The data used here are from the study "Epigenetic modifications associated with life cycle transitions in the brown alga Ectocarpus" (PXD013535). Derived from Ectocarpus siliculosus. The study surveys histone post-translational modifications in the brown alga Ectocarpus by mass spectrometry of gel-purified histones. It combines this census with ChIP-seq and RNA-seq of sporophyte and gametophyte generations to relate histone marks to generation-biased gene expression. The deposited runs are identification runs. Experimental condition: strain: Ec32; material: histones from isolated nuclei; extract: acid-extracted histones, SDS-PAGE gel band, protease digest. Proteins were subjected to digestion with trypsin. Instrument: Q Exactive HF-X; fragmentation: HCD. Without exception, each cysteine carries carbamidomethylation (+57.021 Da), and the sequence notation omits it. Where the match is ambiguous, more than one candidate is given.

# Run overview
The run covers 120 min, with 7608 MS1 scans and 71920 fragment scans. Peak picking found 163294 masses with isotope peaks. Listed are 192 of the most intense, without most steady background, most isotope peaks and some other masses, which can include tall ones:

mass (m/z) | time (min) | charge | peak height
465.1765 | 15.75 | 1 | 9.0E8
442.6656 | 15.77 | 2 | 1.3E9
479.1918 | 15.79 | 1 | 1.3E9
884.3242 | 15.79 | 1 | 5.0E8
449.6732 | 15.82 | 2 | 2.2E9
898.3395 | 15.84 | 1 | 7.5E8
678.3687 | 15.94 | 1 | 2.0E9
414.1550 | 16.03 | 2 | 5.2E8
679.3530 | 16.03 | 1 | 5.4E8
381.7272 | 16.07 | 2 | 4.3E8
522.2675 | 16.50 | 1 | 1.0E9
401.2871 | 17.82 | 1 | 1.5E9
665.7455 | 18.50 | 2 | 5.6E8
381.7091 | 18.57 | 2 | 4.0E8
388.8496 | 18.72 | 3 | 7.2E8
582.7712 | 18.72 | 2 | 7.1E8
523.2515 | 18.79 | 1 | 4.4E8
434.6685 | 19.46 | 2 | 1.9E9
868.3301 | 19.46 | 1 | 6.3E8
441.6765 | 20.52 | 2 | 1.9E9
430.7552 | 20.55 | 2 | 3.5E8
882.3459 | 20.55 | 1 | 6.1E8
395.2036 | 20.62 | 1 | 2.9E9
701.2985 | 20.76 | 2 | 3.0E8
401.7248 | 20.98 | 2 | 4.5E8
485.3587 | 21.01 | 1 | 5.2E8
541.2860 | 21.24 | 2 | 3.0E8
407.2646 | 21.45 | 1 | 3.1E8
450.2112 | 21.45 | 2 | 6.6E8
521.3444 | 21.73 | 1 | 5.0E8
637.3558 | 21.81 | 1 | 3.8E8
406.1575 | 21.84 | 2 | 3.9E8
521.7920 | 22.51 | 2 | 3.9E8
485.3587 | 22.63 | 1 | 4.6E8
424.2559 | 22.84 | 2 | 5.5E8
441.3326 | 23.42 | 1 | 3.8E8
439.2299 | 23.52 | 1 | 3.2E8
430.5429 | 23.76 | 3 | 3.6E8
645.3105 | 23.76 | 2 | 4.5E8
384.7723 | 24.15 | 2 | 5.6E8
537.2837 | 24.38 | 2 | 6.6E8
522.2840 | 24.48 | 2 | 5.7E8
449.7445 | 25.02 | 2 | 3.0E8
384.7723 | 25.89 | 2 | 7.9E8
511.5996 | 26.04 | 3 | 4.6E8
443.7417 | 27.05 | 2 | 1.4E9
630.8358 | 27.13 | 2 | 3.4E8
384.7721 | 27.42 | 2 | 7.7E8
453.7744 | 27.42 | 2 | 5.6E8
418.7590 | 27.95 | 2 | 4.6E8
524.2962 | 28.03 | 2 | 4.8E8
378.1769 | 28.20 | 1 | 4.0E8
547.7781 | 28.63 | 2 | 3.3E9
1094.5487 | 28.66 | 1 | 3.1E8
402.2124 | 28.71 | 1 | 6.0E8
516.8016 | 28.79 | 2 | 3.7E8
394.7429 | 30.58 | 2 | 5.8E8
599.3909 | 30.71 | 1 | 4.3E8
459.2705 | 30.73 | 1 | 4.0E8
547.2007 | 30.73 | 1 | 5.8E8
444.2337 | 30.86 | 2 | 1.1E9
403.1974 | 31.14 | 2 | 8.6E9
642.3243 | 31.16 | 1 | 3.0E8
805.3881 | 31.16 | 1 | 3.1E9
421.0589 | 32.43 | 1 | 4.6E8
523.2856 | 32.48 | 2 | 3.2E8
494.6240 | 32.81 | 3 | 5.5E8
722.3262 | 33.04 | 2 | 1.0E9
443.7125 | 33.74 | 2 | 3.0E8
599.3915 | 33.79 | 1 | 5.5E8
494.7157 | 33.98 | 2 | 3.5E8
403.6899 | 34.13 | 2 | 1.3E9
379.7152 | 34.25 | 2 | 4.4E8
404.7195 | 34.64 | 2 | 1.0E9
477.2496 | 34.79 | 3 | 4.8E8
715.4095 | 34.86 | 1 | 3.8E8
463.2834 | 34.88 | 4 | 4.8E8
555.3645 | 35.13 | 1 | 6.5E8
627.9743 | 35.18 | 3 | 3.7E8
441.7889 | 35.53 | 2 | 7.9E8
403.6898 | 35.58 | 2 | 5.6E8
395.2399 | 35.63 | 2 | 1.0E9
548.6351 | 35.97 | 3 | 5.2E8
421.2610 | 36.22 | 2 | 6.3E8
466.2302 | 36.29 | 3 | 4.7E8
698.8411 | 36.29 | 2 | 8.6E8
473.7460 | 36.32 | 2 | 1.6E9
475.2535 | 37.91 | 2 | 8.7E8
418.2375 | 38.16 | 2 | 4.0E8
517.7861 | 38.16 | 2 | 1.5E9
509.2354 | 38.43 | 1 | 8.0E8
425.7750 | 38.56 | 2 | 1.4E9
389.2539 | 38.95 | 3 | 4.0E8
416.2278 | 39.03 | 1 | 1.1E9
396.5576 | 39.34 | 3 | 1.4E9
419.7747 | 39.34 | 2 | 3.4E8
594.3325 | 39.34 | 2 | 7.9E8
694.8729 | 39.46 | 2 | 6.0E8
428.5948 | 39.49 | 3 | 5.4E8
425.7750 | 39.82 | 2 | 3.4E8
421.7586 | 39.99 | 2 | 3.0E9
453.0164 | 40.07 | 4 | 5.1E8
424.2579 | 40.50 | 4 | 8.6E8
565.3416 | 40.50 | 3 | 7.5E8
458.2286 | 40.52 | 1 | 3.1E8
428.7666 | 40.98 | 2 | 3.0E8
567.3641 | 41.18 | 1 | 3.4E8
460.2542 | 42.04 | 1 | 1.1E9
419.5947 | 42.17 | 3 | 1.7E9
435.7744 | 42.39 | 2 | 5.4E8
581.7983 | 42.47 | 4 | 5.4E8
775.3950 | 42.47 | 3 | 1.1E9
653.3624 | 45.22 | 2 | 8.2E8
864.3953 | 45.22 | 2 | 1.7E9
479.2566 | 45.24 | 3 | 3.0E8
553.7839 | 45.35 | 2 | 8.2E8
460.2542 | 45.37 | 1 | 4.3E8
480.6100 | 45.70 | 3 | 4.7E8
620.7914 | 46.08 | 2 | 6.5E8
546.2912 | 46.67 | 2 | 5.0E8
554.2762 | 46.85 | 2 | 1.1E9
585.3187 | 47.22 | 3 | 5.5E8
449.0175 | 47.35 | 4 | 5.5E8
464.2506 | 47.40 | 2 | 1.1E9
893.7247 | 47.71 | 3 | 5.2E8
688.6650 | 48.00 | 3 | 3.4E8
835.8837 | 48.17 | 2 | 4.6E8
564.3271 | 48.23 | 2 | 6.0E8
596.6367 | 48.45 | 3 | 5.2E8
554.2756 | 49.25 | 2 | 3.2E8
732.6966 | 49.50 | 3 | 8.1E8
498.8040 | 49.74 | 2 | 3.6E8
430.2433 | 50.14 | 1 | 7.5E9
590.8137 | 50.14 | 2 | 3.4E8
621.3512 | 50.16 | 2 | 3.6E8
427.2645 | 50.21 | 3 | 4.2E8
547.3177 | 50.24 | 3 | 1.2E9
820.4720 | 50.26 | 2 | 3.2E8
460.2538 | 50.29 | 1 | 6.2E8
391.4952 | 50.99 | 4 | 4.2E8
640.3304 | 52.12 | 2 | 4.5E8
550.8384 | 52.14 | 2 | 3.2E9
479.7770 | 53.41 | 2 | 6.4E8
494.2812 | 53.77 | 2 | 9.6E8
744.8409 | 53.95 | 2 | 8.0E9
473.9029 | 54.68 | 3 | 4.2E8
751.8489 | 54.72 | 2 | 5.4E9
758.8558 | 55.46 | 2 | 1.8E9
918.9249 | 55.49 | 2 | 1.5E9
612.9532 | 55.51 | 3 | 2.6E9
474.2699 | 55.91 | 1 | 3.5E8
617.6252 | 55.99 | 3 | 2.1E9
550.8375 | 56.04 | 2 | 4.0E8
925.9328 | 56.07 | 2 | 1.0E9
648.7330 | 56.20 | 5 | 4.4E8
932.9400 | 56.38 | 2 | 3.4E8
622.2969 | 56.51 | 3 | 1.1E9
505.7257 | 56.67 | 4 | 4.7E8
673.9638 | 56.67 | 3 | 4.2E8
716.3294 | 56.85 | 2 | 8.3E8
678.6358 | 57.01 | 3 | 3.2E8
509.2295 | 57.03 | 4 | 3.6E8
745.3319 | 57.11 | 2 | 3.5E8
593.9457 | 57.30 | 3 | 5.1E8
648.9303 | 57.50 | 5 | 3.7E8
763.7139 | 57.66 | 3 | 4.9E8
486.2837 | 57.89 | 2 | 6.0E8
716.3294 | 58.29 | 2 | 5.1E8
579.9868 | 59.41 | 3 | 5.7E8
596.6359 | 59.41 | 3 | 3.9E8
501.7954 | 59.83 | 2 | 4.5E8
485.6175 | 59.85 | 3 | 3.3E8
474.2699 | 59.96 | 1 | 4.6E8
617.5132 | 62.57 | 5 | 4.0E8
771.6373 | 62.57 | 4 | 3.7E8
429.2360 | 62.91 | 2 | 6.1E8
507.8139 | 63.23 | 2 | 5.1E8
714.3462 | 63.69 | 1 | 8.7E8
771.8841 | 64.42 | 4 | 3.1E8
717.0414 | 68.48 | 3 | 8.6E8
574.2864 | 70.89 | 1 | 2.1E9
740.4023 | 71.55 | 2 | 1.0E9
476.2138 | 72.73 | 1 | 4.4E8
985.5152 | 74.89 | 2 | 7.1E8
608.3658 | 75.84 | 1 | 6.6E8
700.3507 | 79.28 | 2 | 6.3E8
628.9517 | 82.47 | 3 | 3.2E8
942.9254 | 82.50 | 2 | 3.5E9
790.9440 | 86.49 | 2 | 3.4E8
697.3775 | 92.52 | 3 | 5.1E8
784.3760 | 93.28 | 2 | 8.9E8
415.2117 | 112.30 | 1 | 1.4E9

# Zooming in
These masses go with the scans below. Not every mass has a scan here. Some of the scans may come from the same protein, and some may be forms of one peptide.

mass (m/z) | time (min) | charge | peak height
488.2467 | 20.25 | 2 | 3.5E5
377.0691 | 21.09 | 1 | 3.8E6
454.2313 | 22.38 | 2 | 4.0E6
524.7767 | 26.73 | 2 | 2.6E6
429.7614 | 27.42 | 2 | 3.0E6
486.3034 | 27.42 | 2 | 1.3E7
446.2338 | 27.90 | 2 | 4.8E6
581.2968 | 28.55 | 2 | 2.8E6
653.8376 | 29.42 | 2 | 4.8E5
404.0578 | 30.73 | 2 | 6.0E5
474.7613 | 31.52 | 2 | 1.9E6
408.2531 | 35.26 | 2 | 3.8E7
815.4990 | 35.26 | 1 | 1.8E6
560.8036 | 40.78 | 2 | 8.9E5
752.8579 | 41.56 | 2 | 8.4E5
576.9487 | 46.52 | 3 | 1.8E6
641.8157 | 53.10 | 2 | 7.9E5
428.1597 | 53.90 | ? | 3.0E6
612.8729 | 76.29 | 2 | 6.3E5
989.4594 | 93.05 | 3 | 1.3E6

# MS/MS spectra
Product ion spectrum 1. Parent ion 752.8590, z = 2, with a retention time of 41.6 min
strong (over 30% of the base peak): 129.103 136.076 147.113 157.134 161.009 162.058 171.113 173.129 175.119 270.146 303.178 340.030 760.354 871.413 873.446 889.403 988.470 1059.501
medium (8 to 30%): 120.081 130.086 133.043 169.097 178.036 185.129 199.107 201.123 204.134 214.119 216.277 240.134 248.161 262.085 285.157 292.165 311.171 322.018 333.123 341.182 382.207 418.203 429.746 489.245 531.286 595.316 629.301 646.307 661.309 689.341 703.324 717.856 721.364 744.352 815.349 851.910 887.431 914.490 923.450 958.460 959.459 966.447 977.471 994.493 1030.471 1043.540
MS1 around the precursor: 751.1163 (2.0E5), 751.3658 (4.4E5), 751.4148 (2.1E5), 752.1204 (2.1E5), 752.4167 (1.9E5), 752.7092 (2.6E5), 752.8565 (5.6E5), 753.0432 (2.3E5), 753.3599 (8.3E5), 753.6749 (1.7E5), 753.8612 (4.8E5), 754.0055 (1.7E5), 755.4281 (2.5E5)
Leading candidate: LAGGM[Oxidation]AVENDLDQR
Confidence: 99%
Could also be: none
Identified fragments: a2 157.13 | y1 175.12 | b2 185.13 | int. GGM[Oxidation] 262.09 | y2 303.18 | int. AGGM[Oxidation] 333.12 | b5-CH4SO 382.21 | y3 418.20 | y4 531.29 | y5 646.31 | parent-NH3++ 744.35 | y6 760.35 | y7 889.40 | y8 988.47 | y9 1059.50

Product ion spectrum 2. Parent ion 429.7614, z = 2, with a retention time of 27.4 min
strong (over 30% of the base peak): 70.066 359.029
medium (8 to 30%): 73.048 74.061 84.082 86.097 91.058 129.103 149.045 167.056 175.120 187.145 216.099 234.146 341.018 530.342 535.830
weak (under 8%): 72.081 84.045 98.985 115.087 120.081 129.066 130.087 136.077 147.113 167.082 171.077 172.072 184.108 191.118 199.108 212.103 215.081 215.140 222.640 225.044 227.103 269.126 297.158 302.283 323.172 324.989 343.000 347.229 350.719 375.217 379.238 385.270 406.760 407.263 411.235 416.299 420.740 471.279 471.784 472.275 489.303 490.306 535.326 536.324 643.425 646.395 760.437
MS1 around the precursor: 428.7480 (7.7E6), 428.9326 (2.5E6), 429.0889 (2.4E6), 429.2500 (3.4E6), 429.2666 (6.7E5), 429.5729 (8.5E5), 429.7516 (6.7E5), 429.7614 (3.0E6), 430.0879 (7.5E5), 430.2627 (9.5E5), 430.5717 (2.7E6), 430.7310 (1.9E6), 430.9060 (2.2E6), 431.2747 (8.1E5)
Leading candidate: TNLNIKR
Confidence: 75%
Could also be: none of these (25%)
Identified fragments: a1 74.06 | imm(K-NH3) 84.08 | imm(L/I) 86.10 | y1 175.12 | b2 216.10 | y6++ 379.24 | y3 416.30 | y4 530.34 | y5 643.43

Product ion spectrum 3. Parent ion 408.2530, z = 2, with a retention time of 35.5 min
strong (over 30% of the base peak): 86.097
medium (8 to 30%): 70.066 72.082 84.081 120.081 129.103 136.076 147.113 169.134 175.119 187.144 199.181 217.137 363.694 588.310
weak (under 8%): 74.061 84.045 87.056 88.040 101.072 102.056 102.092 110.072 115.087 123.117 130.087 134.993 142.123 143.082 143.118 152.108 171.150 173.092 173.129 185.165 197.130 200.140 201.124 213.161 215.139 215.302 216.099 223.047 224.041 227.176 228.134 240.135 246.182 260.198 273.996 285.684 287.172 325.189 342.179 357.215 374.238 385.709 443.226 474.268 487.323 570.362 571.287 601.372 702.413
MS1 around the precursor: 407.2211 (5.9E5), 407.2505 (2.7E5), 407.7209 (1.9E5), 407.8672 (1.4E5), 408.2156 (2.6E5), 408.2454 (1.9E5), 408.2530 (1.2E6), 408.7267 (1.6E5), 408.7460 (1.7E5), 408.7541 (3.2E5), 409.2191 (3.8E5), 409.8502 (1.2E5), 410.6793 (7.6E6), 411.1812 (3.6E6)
Leading candidate: LTNLNIK
Confidence: 99%
Could also be: none
Identified fragments: imm(T) 74.06 | imm(K-NH3) 84.08 | imm(L/I) 86.10 | imm(N) 87.06 | y1-H2O 129.10 | y1-NH3 130.09 | y1 147.11 | a2 187.14 | b2-H2O 197.13 | b2 215.14 | y2 260.20 | int. NLN 342.18 | y3-NH3 357.22 | y3 374.24 | int. TNLN 443.23 | y4 487.32 | y5 601.37 | y6 702.41

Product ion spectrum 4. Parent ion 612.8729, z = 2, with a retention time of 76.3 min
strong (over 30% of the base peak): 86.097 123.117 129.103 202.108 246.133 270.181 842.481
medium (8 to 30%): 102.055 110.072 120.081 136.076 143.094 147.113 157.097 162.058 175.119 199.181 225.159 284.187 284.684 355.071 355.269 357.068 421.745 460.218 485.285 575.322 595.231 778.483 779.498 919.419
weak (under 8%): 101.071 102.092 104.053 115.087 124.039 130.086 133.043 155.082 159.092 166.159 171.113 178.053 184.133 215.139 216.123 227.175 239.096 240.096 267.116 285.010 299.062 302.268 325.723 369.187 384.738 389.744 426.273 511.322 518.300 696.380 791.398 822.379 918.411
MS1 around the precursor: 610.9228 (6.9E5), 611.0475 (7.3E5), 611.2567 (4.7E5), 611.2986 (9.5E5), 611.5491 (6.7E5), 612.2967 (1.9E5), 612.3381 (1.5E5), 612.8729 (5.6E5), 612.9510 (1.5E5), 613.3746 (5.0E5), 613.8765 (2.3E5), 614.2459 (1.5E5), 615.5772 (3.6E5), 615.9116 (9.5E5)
Leading candidate: VGLLPGLPM[Oxidation]ALK
Confidence: 90%
Could also be: none
Identified fragments: imm(L/I) 86.10 | imm(M) 104.05 | a2 129.10 | y1-NH3 130.09 | y1 147.11 | b2 157.10 | b3 270.18 | y8-CH4SO++ 389.74 | y8++ 421.75 | y5-CH4SO 511.32 | y5 575.32 | y8-CH4SO 778.48 | y8 842.48

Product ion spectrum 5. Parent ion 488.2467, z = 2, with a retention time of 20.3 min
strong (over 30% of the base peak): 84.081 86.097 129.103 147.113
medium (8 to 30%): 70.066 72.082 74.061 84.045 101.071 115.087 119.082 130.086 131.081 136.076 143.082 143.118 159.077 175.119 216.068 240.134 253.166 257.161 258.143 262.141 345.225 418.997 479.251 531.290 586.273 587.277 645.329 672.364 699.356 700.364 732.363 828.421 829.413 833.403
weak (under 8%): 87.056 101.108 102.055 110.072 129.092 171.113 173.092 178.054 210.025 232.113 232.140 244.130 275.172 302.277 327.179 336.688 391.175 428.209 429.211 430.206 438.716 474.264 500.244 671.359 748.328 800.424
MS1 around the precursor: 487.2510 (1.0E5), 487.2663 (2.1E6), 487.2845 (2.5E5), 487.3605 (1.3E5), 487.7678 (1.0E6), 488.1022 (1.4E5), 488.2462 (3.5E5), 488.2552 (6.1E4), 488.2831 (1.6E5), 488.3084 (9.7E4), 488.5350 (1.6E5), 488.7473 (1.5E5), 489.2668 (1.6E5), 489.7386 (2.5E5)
Leading candidate: AATSNGEIGR
Confidence: 99%
Could also be: none
Identified fragments: imm(T) 74.06 | imm(E-H2O) 84.05 | imm(L/I) 86.10 | imm(N) 87.06 | imm(E) 102.06 | a2 115.09 | b2 143.08 | y1 175.12 | y2 232.14 | b3 244.13 | y3 345.23 | y4 474.26 | parent-H2O++ 479.25 | y5 531.29 | y6 645.33 | y7 732.36 | y8 833.40

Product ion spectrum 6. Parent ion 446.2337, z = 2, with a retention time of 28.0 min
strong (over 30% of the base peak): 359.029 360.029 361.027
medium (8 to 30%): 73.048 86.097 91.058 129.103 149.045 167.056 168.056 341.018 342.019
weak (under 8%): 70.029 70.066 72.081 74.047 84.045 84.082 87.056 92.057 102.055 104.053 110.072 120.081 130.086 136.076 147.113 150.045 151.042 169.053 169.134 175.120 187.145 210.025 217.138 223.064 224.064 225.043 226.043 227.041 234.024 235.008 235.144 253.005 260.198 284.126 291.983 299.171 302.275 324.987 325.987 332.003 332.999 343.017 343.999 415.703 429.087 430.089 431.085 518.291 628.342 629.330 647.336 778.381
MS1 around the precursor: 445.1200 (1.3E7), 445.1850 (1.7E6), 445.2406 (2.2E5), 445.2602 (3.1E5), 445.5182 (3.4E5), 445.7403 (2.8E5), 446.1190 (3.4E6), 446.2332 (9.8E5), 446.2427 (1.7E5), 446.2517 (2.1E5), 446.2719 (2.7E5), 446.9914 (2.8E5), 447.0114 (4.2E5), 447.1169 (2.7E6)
Leading candidate: LMENGSIK
Confidence: 85%
Could also be: none of these (15%)
Identified fragments: imm(E-H2O) 84.05 | imm(K-NH3) 84.08 | imm(L/I) 86.10 | imm(N) 87.06 | imm(E) 102.06 | imm(M) 104.05 | y1-H2O 129.10 | y1-NH3 130.09 | y1 147.11 | a2 217.14 | y2 260.20 | y5 518.29 | y6-H2O 629.33 | y6 647.34 | y7 778.38

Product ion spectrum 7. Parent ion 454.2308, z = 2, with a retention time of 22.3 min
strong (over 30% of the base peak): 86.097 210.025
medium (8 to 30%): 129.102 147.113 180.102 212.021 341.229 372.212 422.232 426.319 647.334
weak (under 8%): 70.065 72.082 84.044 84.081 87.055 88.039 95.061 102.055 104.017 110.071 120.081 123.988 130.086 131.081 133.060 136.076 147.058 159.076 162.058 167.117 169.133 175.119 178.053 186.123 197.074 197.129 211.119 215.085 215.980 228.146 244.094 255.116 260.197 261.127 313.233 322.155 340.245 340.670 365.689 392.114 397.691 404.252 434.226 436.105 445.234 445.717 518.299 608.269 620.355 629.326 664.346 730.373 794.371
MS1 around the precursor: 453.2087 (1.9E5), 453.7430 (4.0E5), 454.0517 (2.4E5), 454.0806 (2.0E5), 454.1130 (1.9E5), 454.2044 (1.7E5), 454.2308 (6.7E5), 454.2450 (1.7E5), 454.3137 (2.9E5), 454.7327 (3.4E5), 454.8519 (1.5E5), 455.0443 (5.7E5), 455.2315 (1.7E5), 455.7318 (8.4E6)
Relative to scan 6, this peptide measures about 15.99 Da heavier. Shared peaks include scan 6's y1, y2, y5 and y6. Shifted by that mass: that scan's y7 to 794.37.
Leading candidate: LM[Oxidation]ENGSIK
Confidence: 99%
Could also be: none
Identified fragments: imm(E-H2O) 84.04 | imm(K-NH3) 84.08 | imm(L/I) 86.10 | imm(N) 87.06 | imm(E) 102.06 | y1-H2O 129.10 | y1-NH3 130.09 | y1 147.11 | b2-CH4SO 197.13 | y2 260.20 | b2 261.13 | y7-CH4SO++ 365.69 | y7++ 397.69 | y4 404.25 | parent-CH4SO++ 422.23 | parent-NH3++ 445.72 | y5 518.30 | y6-H2O 629.33 | y6 647.33 | y7-CH4SO 730.37 | y7 794.37

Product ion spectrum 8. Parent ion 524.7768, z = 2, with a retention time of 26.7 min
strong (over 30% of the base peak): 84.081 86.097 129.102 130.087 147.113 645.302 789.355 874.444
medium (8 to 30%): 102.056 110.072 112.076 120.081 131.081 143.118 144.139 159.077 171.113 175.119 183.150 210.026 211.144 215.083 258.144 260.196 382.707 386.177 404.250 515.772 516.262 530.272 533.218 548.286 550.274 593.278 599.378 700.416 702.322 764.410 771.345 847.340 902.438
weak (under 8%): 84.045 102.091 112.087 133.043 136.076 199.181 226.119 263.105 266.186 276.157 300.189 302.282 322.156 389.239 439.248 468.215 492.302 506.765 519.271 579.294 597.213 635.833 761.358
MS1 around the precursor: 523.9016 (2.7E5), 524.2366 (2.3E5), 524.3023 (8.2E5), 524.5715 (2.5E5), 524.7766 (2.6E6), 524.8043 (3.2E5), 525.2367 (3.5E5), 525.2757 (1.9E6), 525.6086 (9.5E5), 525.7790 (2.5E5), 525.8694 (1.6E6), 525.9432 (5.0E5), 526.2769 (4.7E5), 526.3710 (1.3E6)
Compared with scan 7, this peptide measures about 141.09 Da heavier. Recurring here: that scan's y1, y2 and y4.
Leading candidate: RLMEN[Deamidated]GSIK
Confidence: 99%
Could also be: none
Identified fragments: imm(E-H2O) 84.05 | imm(K-NH3) 84.08 | imm(L/I) 86.10 | imm(E) 102.06 | imm(R-NH3) 112.09 | y1-H2O 129.10 | y1-NH3 130.09 | y1 147.11 | int. GSI 258.14 | y2 260.20 | b7-H2O++ 386.18 | y4 404.25 | parent-H2O++ 515.77 | parent-NH3++ 516.26 | y5 519.27 | b4 530.27 | b5 645.30 | b6 702.32 | a7 761.36 | b7-H2O 771.35 | b7 789.36 | a8 874.44 | b8 902.44

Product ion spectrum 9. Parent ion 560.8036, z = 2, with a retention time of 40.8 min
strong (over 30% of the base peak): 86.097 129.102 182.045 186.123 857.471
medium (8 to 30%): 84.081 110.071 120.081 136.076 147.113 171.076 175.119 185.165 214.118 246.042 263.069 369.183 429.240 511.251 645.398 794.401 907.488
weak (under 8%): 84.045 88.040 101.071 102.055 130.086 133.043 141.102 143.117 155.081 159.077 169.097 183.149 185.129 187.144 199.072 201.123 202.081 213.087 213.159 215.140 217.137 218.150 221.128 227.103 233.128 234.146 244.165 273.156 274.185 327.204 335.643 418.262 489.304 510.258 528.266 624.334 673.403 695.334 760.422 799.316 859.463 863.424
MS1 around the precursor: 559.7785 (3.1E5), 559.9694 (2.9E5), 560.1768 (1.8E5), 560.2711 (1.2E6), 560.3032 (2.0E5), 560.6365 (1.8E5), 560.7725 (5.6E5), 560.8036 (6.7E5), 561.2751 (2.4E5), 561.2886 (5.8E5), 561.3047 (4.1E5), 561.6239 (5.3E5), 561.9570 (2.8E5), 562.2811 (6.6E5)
Leading candidate: NVIVNAYEAK
Confidence: 99%
Could also be: none
Identified fragments: imm(E-H2O) 84.05 | imm(K-NH3) 84.08 | imm(L/I) 86.10 | imm(E) 102.06 | y1-H2O 129.10 | y1-NH3 130.09 | imm(Y) 136.08 | y1 147.11 | a2 186.12 | y2-NH3 201.12 | b2 214.12 | y2 218.15 | b3 327.20 | y4 510.26 | y6 695.33 | y7 794.40 | y8 907.49

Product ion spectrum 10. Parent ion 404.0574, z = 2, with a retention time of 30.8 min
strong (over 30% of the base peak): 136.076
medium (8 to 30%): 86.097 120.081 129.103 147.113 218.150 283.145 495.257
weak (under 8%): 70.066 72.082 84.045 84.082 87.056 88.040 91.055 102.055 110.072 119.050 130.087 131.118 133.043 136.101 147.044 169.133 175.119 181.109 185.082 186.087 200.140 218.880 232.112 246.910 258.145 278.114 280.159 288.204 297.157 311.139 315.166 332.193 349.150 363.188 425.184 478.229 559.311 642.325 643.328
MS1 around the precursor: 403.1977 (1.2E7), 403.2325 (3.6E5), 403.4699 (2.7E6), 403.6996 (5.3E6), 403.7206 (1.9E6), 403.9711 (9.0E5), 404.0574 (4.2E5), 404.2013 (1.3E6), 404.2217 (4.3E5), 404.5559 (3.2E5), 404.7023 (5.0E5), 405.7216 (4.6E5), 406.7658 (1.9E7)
Leading candidate: unknown

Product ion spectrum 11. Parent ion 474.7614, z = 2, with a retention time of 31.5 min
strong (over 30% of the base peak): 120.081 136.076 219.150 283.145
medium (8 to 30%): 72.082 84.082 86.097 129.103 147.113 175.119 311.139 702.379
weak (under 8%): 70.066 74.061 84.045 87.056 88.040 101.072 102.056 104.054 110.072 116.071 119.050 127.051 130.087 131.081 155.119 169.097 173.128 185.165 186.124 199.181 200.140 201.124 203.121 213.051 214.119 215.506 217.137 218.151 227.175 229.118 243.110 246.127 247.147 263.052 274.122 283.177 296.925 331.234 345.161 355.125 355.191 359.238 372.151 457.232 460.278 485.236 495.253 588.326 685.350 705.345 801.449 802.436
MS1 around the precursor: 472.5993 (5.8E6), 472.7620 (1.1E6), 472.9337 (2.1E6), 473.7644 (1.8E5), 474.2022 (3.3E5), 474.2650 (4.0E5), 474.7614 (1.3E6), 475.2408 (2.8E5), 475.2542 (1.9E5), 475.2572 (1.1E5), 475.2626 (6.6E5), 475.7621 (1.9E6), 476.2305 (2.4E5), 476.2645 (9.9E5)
Leading candidate: FVNQELAK
Confidence: 99%
Could also be: none
Identified fragments: imm(V) 72.08 | imm(E-H2O) 84.05 | imm(K-NH3) 84.08 | imm(L/I) 86.10 | imm(N) 87.06 | imm(Q) 101.07 | imm(E) 102.06 | imm(F) 120.08 | y1-H2O 129.10 | y1-NH3 130.09 | y1 147.11 | y2-H2O 200.14 | y2-NH3 201.12 | y2 218.15 | a2 219.15 | b2 247.15 | y3 331.23 | int. NQE 372.15 | y4 460.28 | int. NQEL 485.24 | y6-NH3 685.35 | y6 702.38 | y7 801.45

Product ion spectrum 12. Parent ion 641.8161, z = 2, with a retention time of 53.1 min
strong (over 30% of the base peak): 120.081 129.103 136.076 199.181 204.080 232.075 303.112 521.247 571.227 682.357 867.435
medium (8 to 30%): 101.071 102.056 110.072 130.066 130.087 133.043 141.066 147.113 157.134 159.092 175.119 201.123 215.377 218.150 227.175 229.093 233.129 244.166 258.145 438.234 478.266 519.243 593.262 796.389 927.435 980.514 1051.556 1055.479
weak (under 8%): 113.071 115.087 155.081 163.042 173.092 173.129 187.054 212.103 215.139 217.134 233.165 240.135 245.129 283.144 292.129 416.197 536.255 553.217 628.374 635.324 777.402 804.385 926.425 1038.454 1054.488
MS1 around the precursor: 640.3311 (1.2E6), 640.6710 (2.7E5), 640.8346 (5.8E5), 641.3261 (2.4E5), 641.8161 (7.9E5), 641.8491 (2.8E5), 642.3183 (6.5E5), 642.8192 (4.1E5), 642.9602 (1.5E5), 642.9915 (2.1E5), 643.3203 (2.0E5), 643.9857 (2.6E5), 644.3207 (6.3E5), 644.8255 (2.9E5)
Leading candidate: CAAIANPFYQK
Confidence: 99%
Could also be: none
Identified fragments: imm(Q) 101.07 | imm(F) 120.08 | y1-H2O 129.10 | y1-NH3 130.09 | a1 133.04 | imm(Y) 136.08 | y1 147.11 | a2 204.08 | int. NP 212.10 | int. PF-CO 217.13 | b2 232.08 | int. PF 245.13 | y2-NH3 258.15 | int. YQ 292.13 | b3 303.11 | b4 416.20 | y3 438.23 | y5 682.36 | y7 867.44 | y8 980.51 | y9 1051.56

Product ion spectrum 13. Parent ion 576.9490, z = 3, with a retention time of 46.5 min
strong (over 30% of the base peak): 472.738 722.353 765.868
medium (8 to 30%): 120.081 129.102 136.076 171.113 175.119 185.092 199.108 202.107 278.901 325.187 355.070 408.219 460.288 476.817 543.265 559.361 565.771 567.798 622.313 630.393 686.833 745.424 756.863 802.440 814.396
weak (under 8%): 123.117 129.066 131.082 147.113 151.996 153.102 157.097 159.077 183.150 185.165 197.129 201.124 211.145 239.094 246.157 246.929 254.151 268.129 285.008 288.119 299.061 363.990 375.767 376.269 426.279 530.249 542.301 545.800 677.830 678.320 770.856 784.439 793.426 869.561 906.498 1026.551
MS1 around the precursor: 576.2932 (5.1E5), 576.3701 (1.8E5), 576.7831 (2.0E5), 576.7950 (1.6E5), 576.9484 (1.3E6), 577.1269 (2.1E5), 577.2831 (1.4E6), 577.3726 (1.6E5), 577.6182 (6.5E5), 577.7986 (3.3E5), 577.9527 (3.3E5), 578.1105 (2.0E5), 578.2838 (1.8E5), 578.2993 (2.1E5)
Leading candidate: TPSAELADEWSPNRR
Confidence: 99%
Could also be: none
Identified fragments: int. SA-CO 131.08 | int. PS-CO 157.10 | int. SA 159.08 | a2 171.11 | y1 175.12 | int. PS 185.09 | b2 199.11 | b3-H2O 268.13 | int. SAE 288.12 | y6++ 408.22 | y7++ 472.74 | y8++ 530.25 | y14+++ 543.27 | y9++ 565.77 | y10++ 622.31 | y11-H2O++ 677.83 | y11-NH3++ 678.32 | y11++ 686.83 | y12++ 722.35 | y13-H2O++ 756.86 | y13++ 765.87 | y14++ 814.40

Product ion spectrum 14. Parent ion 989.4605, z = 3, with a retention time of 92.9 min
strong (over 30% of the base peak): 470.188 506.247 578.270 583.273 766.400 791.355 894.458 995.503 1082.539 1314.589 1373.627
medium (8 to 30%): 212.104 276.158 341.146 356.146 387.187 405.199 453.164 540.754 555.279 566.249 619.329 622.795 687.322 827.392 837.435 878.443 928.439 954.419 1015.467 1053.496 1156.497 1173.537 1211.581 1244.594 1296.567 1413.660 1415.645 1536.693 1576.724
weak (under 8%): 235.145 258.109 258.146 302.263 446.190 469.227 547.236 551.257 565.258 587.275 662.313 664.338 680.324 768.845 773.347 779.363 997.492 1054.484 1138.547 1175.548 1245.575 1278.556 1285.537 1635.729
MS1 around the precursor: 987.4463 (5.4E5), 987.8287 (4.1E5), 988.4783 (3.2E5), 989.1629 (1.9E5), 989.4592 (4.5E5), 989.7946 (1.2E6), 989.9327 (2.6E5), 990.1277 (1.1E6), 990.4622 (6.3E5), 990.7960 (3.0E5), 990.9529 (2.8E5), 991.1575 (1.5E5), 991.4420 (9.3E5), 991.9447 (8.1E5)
Leading candidate: not identified

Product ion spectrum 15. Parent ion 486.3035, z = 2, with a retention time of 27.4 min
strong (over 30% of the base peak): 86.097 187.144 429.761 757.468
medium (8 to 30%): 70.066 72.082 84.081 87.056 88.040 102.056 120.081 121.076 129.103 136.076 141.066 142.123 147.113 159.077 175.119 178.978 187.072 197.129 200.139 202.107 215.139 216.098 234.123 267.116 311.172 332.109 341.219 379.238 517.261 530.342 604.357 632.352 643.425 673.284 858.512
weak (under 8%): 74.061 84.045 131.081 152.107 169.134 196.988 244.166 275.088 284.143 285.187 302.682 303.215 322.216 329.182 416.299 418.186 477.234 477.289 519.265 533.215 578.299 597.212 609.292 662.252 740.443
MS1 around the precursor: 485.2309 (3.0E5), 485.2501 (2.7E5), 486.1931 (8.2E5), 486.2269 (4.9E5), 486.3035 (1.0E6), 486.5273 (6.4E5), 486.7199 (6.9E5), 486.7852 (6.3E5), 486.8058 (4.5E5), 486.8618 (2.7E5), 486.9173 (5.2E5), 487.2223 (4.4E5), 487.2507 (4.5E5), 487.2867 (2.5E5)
Against scan 3, this peptide measures about 156.10 Da heavier. Recurring here: scan 3's b2. Moved by the same mass: that scan's y1 to 303.22 (y2 here), y2 to 416.30 (y3 here), y3 to 530.34 (y4 here), y4 to 643.43 (y5 here), y5 to 757.47 (y6 here).
Leading candidate: LTNLNIKR
Confidence: 99%
Could also be: none
Identified fragments: imm(T) 74.06 | imm(K-NH3) 84.08 | imm(L/I) 86.10 | imm(N) 87.06 | y1 175.12 | a2 187.14 | b2-H2O 197.13 | b2 215.14 | int. TN 216.10 | y2 303.22 | b3-H2O 311.17 | y5++ 322.22 | b3 329.18 | int. LNI 341.22 | y6++ 379.24 | y3 416.30 | y7++ 429.76 | y4 530.34 | y5 643.43 | y6-NH3 740.44 | y6 757.47 | y7 858.51

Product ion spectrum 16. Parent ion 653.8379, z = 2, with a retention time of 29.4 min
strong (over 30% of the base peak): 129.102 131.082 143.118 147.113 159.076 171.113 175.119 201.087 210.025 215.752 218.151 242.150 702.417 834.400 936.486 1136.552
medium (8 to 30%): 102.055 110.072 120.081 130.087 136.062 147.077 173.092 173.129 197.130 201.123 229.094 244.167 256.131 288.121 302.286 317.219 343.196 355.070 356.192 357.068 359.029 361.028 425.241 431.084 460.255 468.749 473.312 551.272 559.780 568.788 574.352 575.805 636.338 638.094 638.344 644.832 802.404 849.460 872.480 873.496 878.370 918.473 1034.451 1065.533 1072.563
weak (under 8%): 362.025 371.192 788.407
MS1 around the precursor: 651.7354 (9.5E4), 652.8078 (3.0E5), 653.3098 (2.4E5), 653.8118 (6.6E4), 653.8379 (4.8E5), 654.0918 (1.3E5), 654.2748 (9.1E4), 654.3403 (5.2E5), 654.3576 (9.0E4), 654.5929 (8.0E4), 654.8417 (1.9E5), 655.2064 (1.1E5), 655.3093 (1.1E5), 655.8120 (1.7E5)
Leading candidate: AVAESM[Oxidation]GATGVVAK
Confidence: 99%
Could also be: none
Identified fragments: imm(E) 102.06 | y1-H2O 129.10 | y1-NH3 130.09 | int. TG-CO 131.08 | a2 143.12 | y1 147.11 | int. TG 159.08 | b2 171.11 | int. AT 173.09 | int. AE 201.09 | y2-NH3 201.12 | y2 218.15 | b3 242.15 | int. AES 288.12 | y3 317.22 | y8-NH3++ 343.20 | b4 371.19 | y10++ 468.75 | y5 473.31 | y12-H2O++ 559.78 | y12++ 568.79 | y6 574.35 | parent-H2O++ 644.83 | y8 702.42 | y9 849.46 | y10-H2O 918.47 | y10 936.49 | y11 1065.53 | y12-CH4SO 1072.56 | y12 1136.55

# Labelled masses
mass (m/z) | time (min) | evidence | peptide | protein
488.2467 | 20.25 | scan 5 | AATSNGEIGR | Plastid lipid-associated protein/fibrillin conserved domain-containing protein (D8LSU5)
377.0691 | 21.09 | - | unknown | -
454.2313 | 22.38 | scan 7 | LM[Oxidation]ENGSIK | rps13
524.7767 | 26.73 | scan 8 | RLMEN[Deamidated]GSIK | rps13
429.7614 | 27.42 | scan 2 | TNLNIKR (uncertain) | rps13, if the peptide is right
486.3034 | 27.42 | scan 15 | LTNLNIKR | rps13
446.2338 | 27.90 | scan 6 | LMENGSIK | rps13
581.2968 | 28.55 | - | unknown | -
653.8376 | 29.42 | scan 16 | AVAESM[Oxidation]GATGVVAK | IAP
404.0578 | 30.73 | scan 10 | unknown | -
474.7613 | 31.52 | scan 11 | FVNQELAK | IAP
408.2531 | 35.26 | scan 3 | LTNLNIK | rps13
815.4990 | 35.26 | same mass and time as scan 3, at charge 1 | LTNLNIK | rps13
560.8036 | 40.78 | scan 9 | NVIVNAYEAK | IAP
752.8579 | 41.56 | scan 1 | LAGGM[Oxidation]AVENDLDQR | IAP
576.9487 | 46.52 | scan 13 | TPSAELADEWSPNRR | IAP
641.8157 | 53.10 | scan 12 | CAAIANPFYQK | IAP
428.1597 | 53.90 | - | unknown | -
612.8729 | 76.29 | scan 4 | VGLLPGLPM[Oxidation]ALK | Plastid lipid-associated protein/fibrillin conserved domain-containing protein (D8LSU5)
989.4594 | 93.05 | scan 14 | unknown | -

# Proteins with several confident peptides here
- Scans 1, 9, 11, 12, 13 and 16: 6 peptides of IAP100 protein (IAP, D7FN32). These scans cover residues 184-198, 242-252, 616-629, 807-814, 979-992 and 995-1004 of its 1039 residues.
- Scans 3, 6, 7, 8 and 15: 4 peptides of Small ribosomal subunit protein uS13c (rps13, D1J733). These scans cover residues 77-92 of its 126 residues. Scan 2 may belong here too.
- Scans 4 and 5: 2 peptides of Plastid lipid-associated protein/fibrillin conserved domain-containing protein (Esi_0077_0002, D8LSU5). These scans cover residues 127-136 and 154-165 of its 215 residues.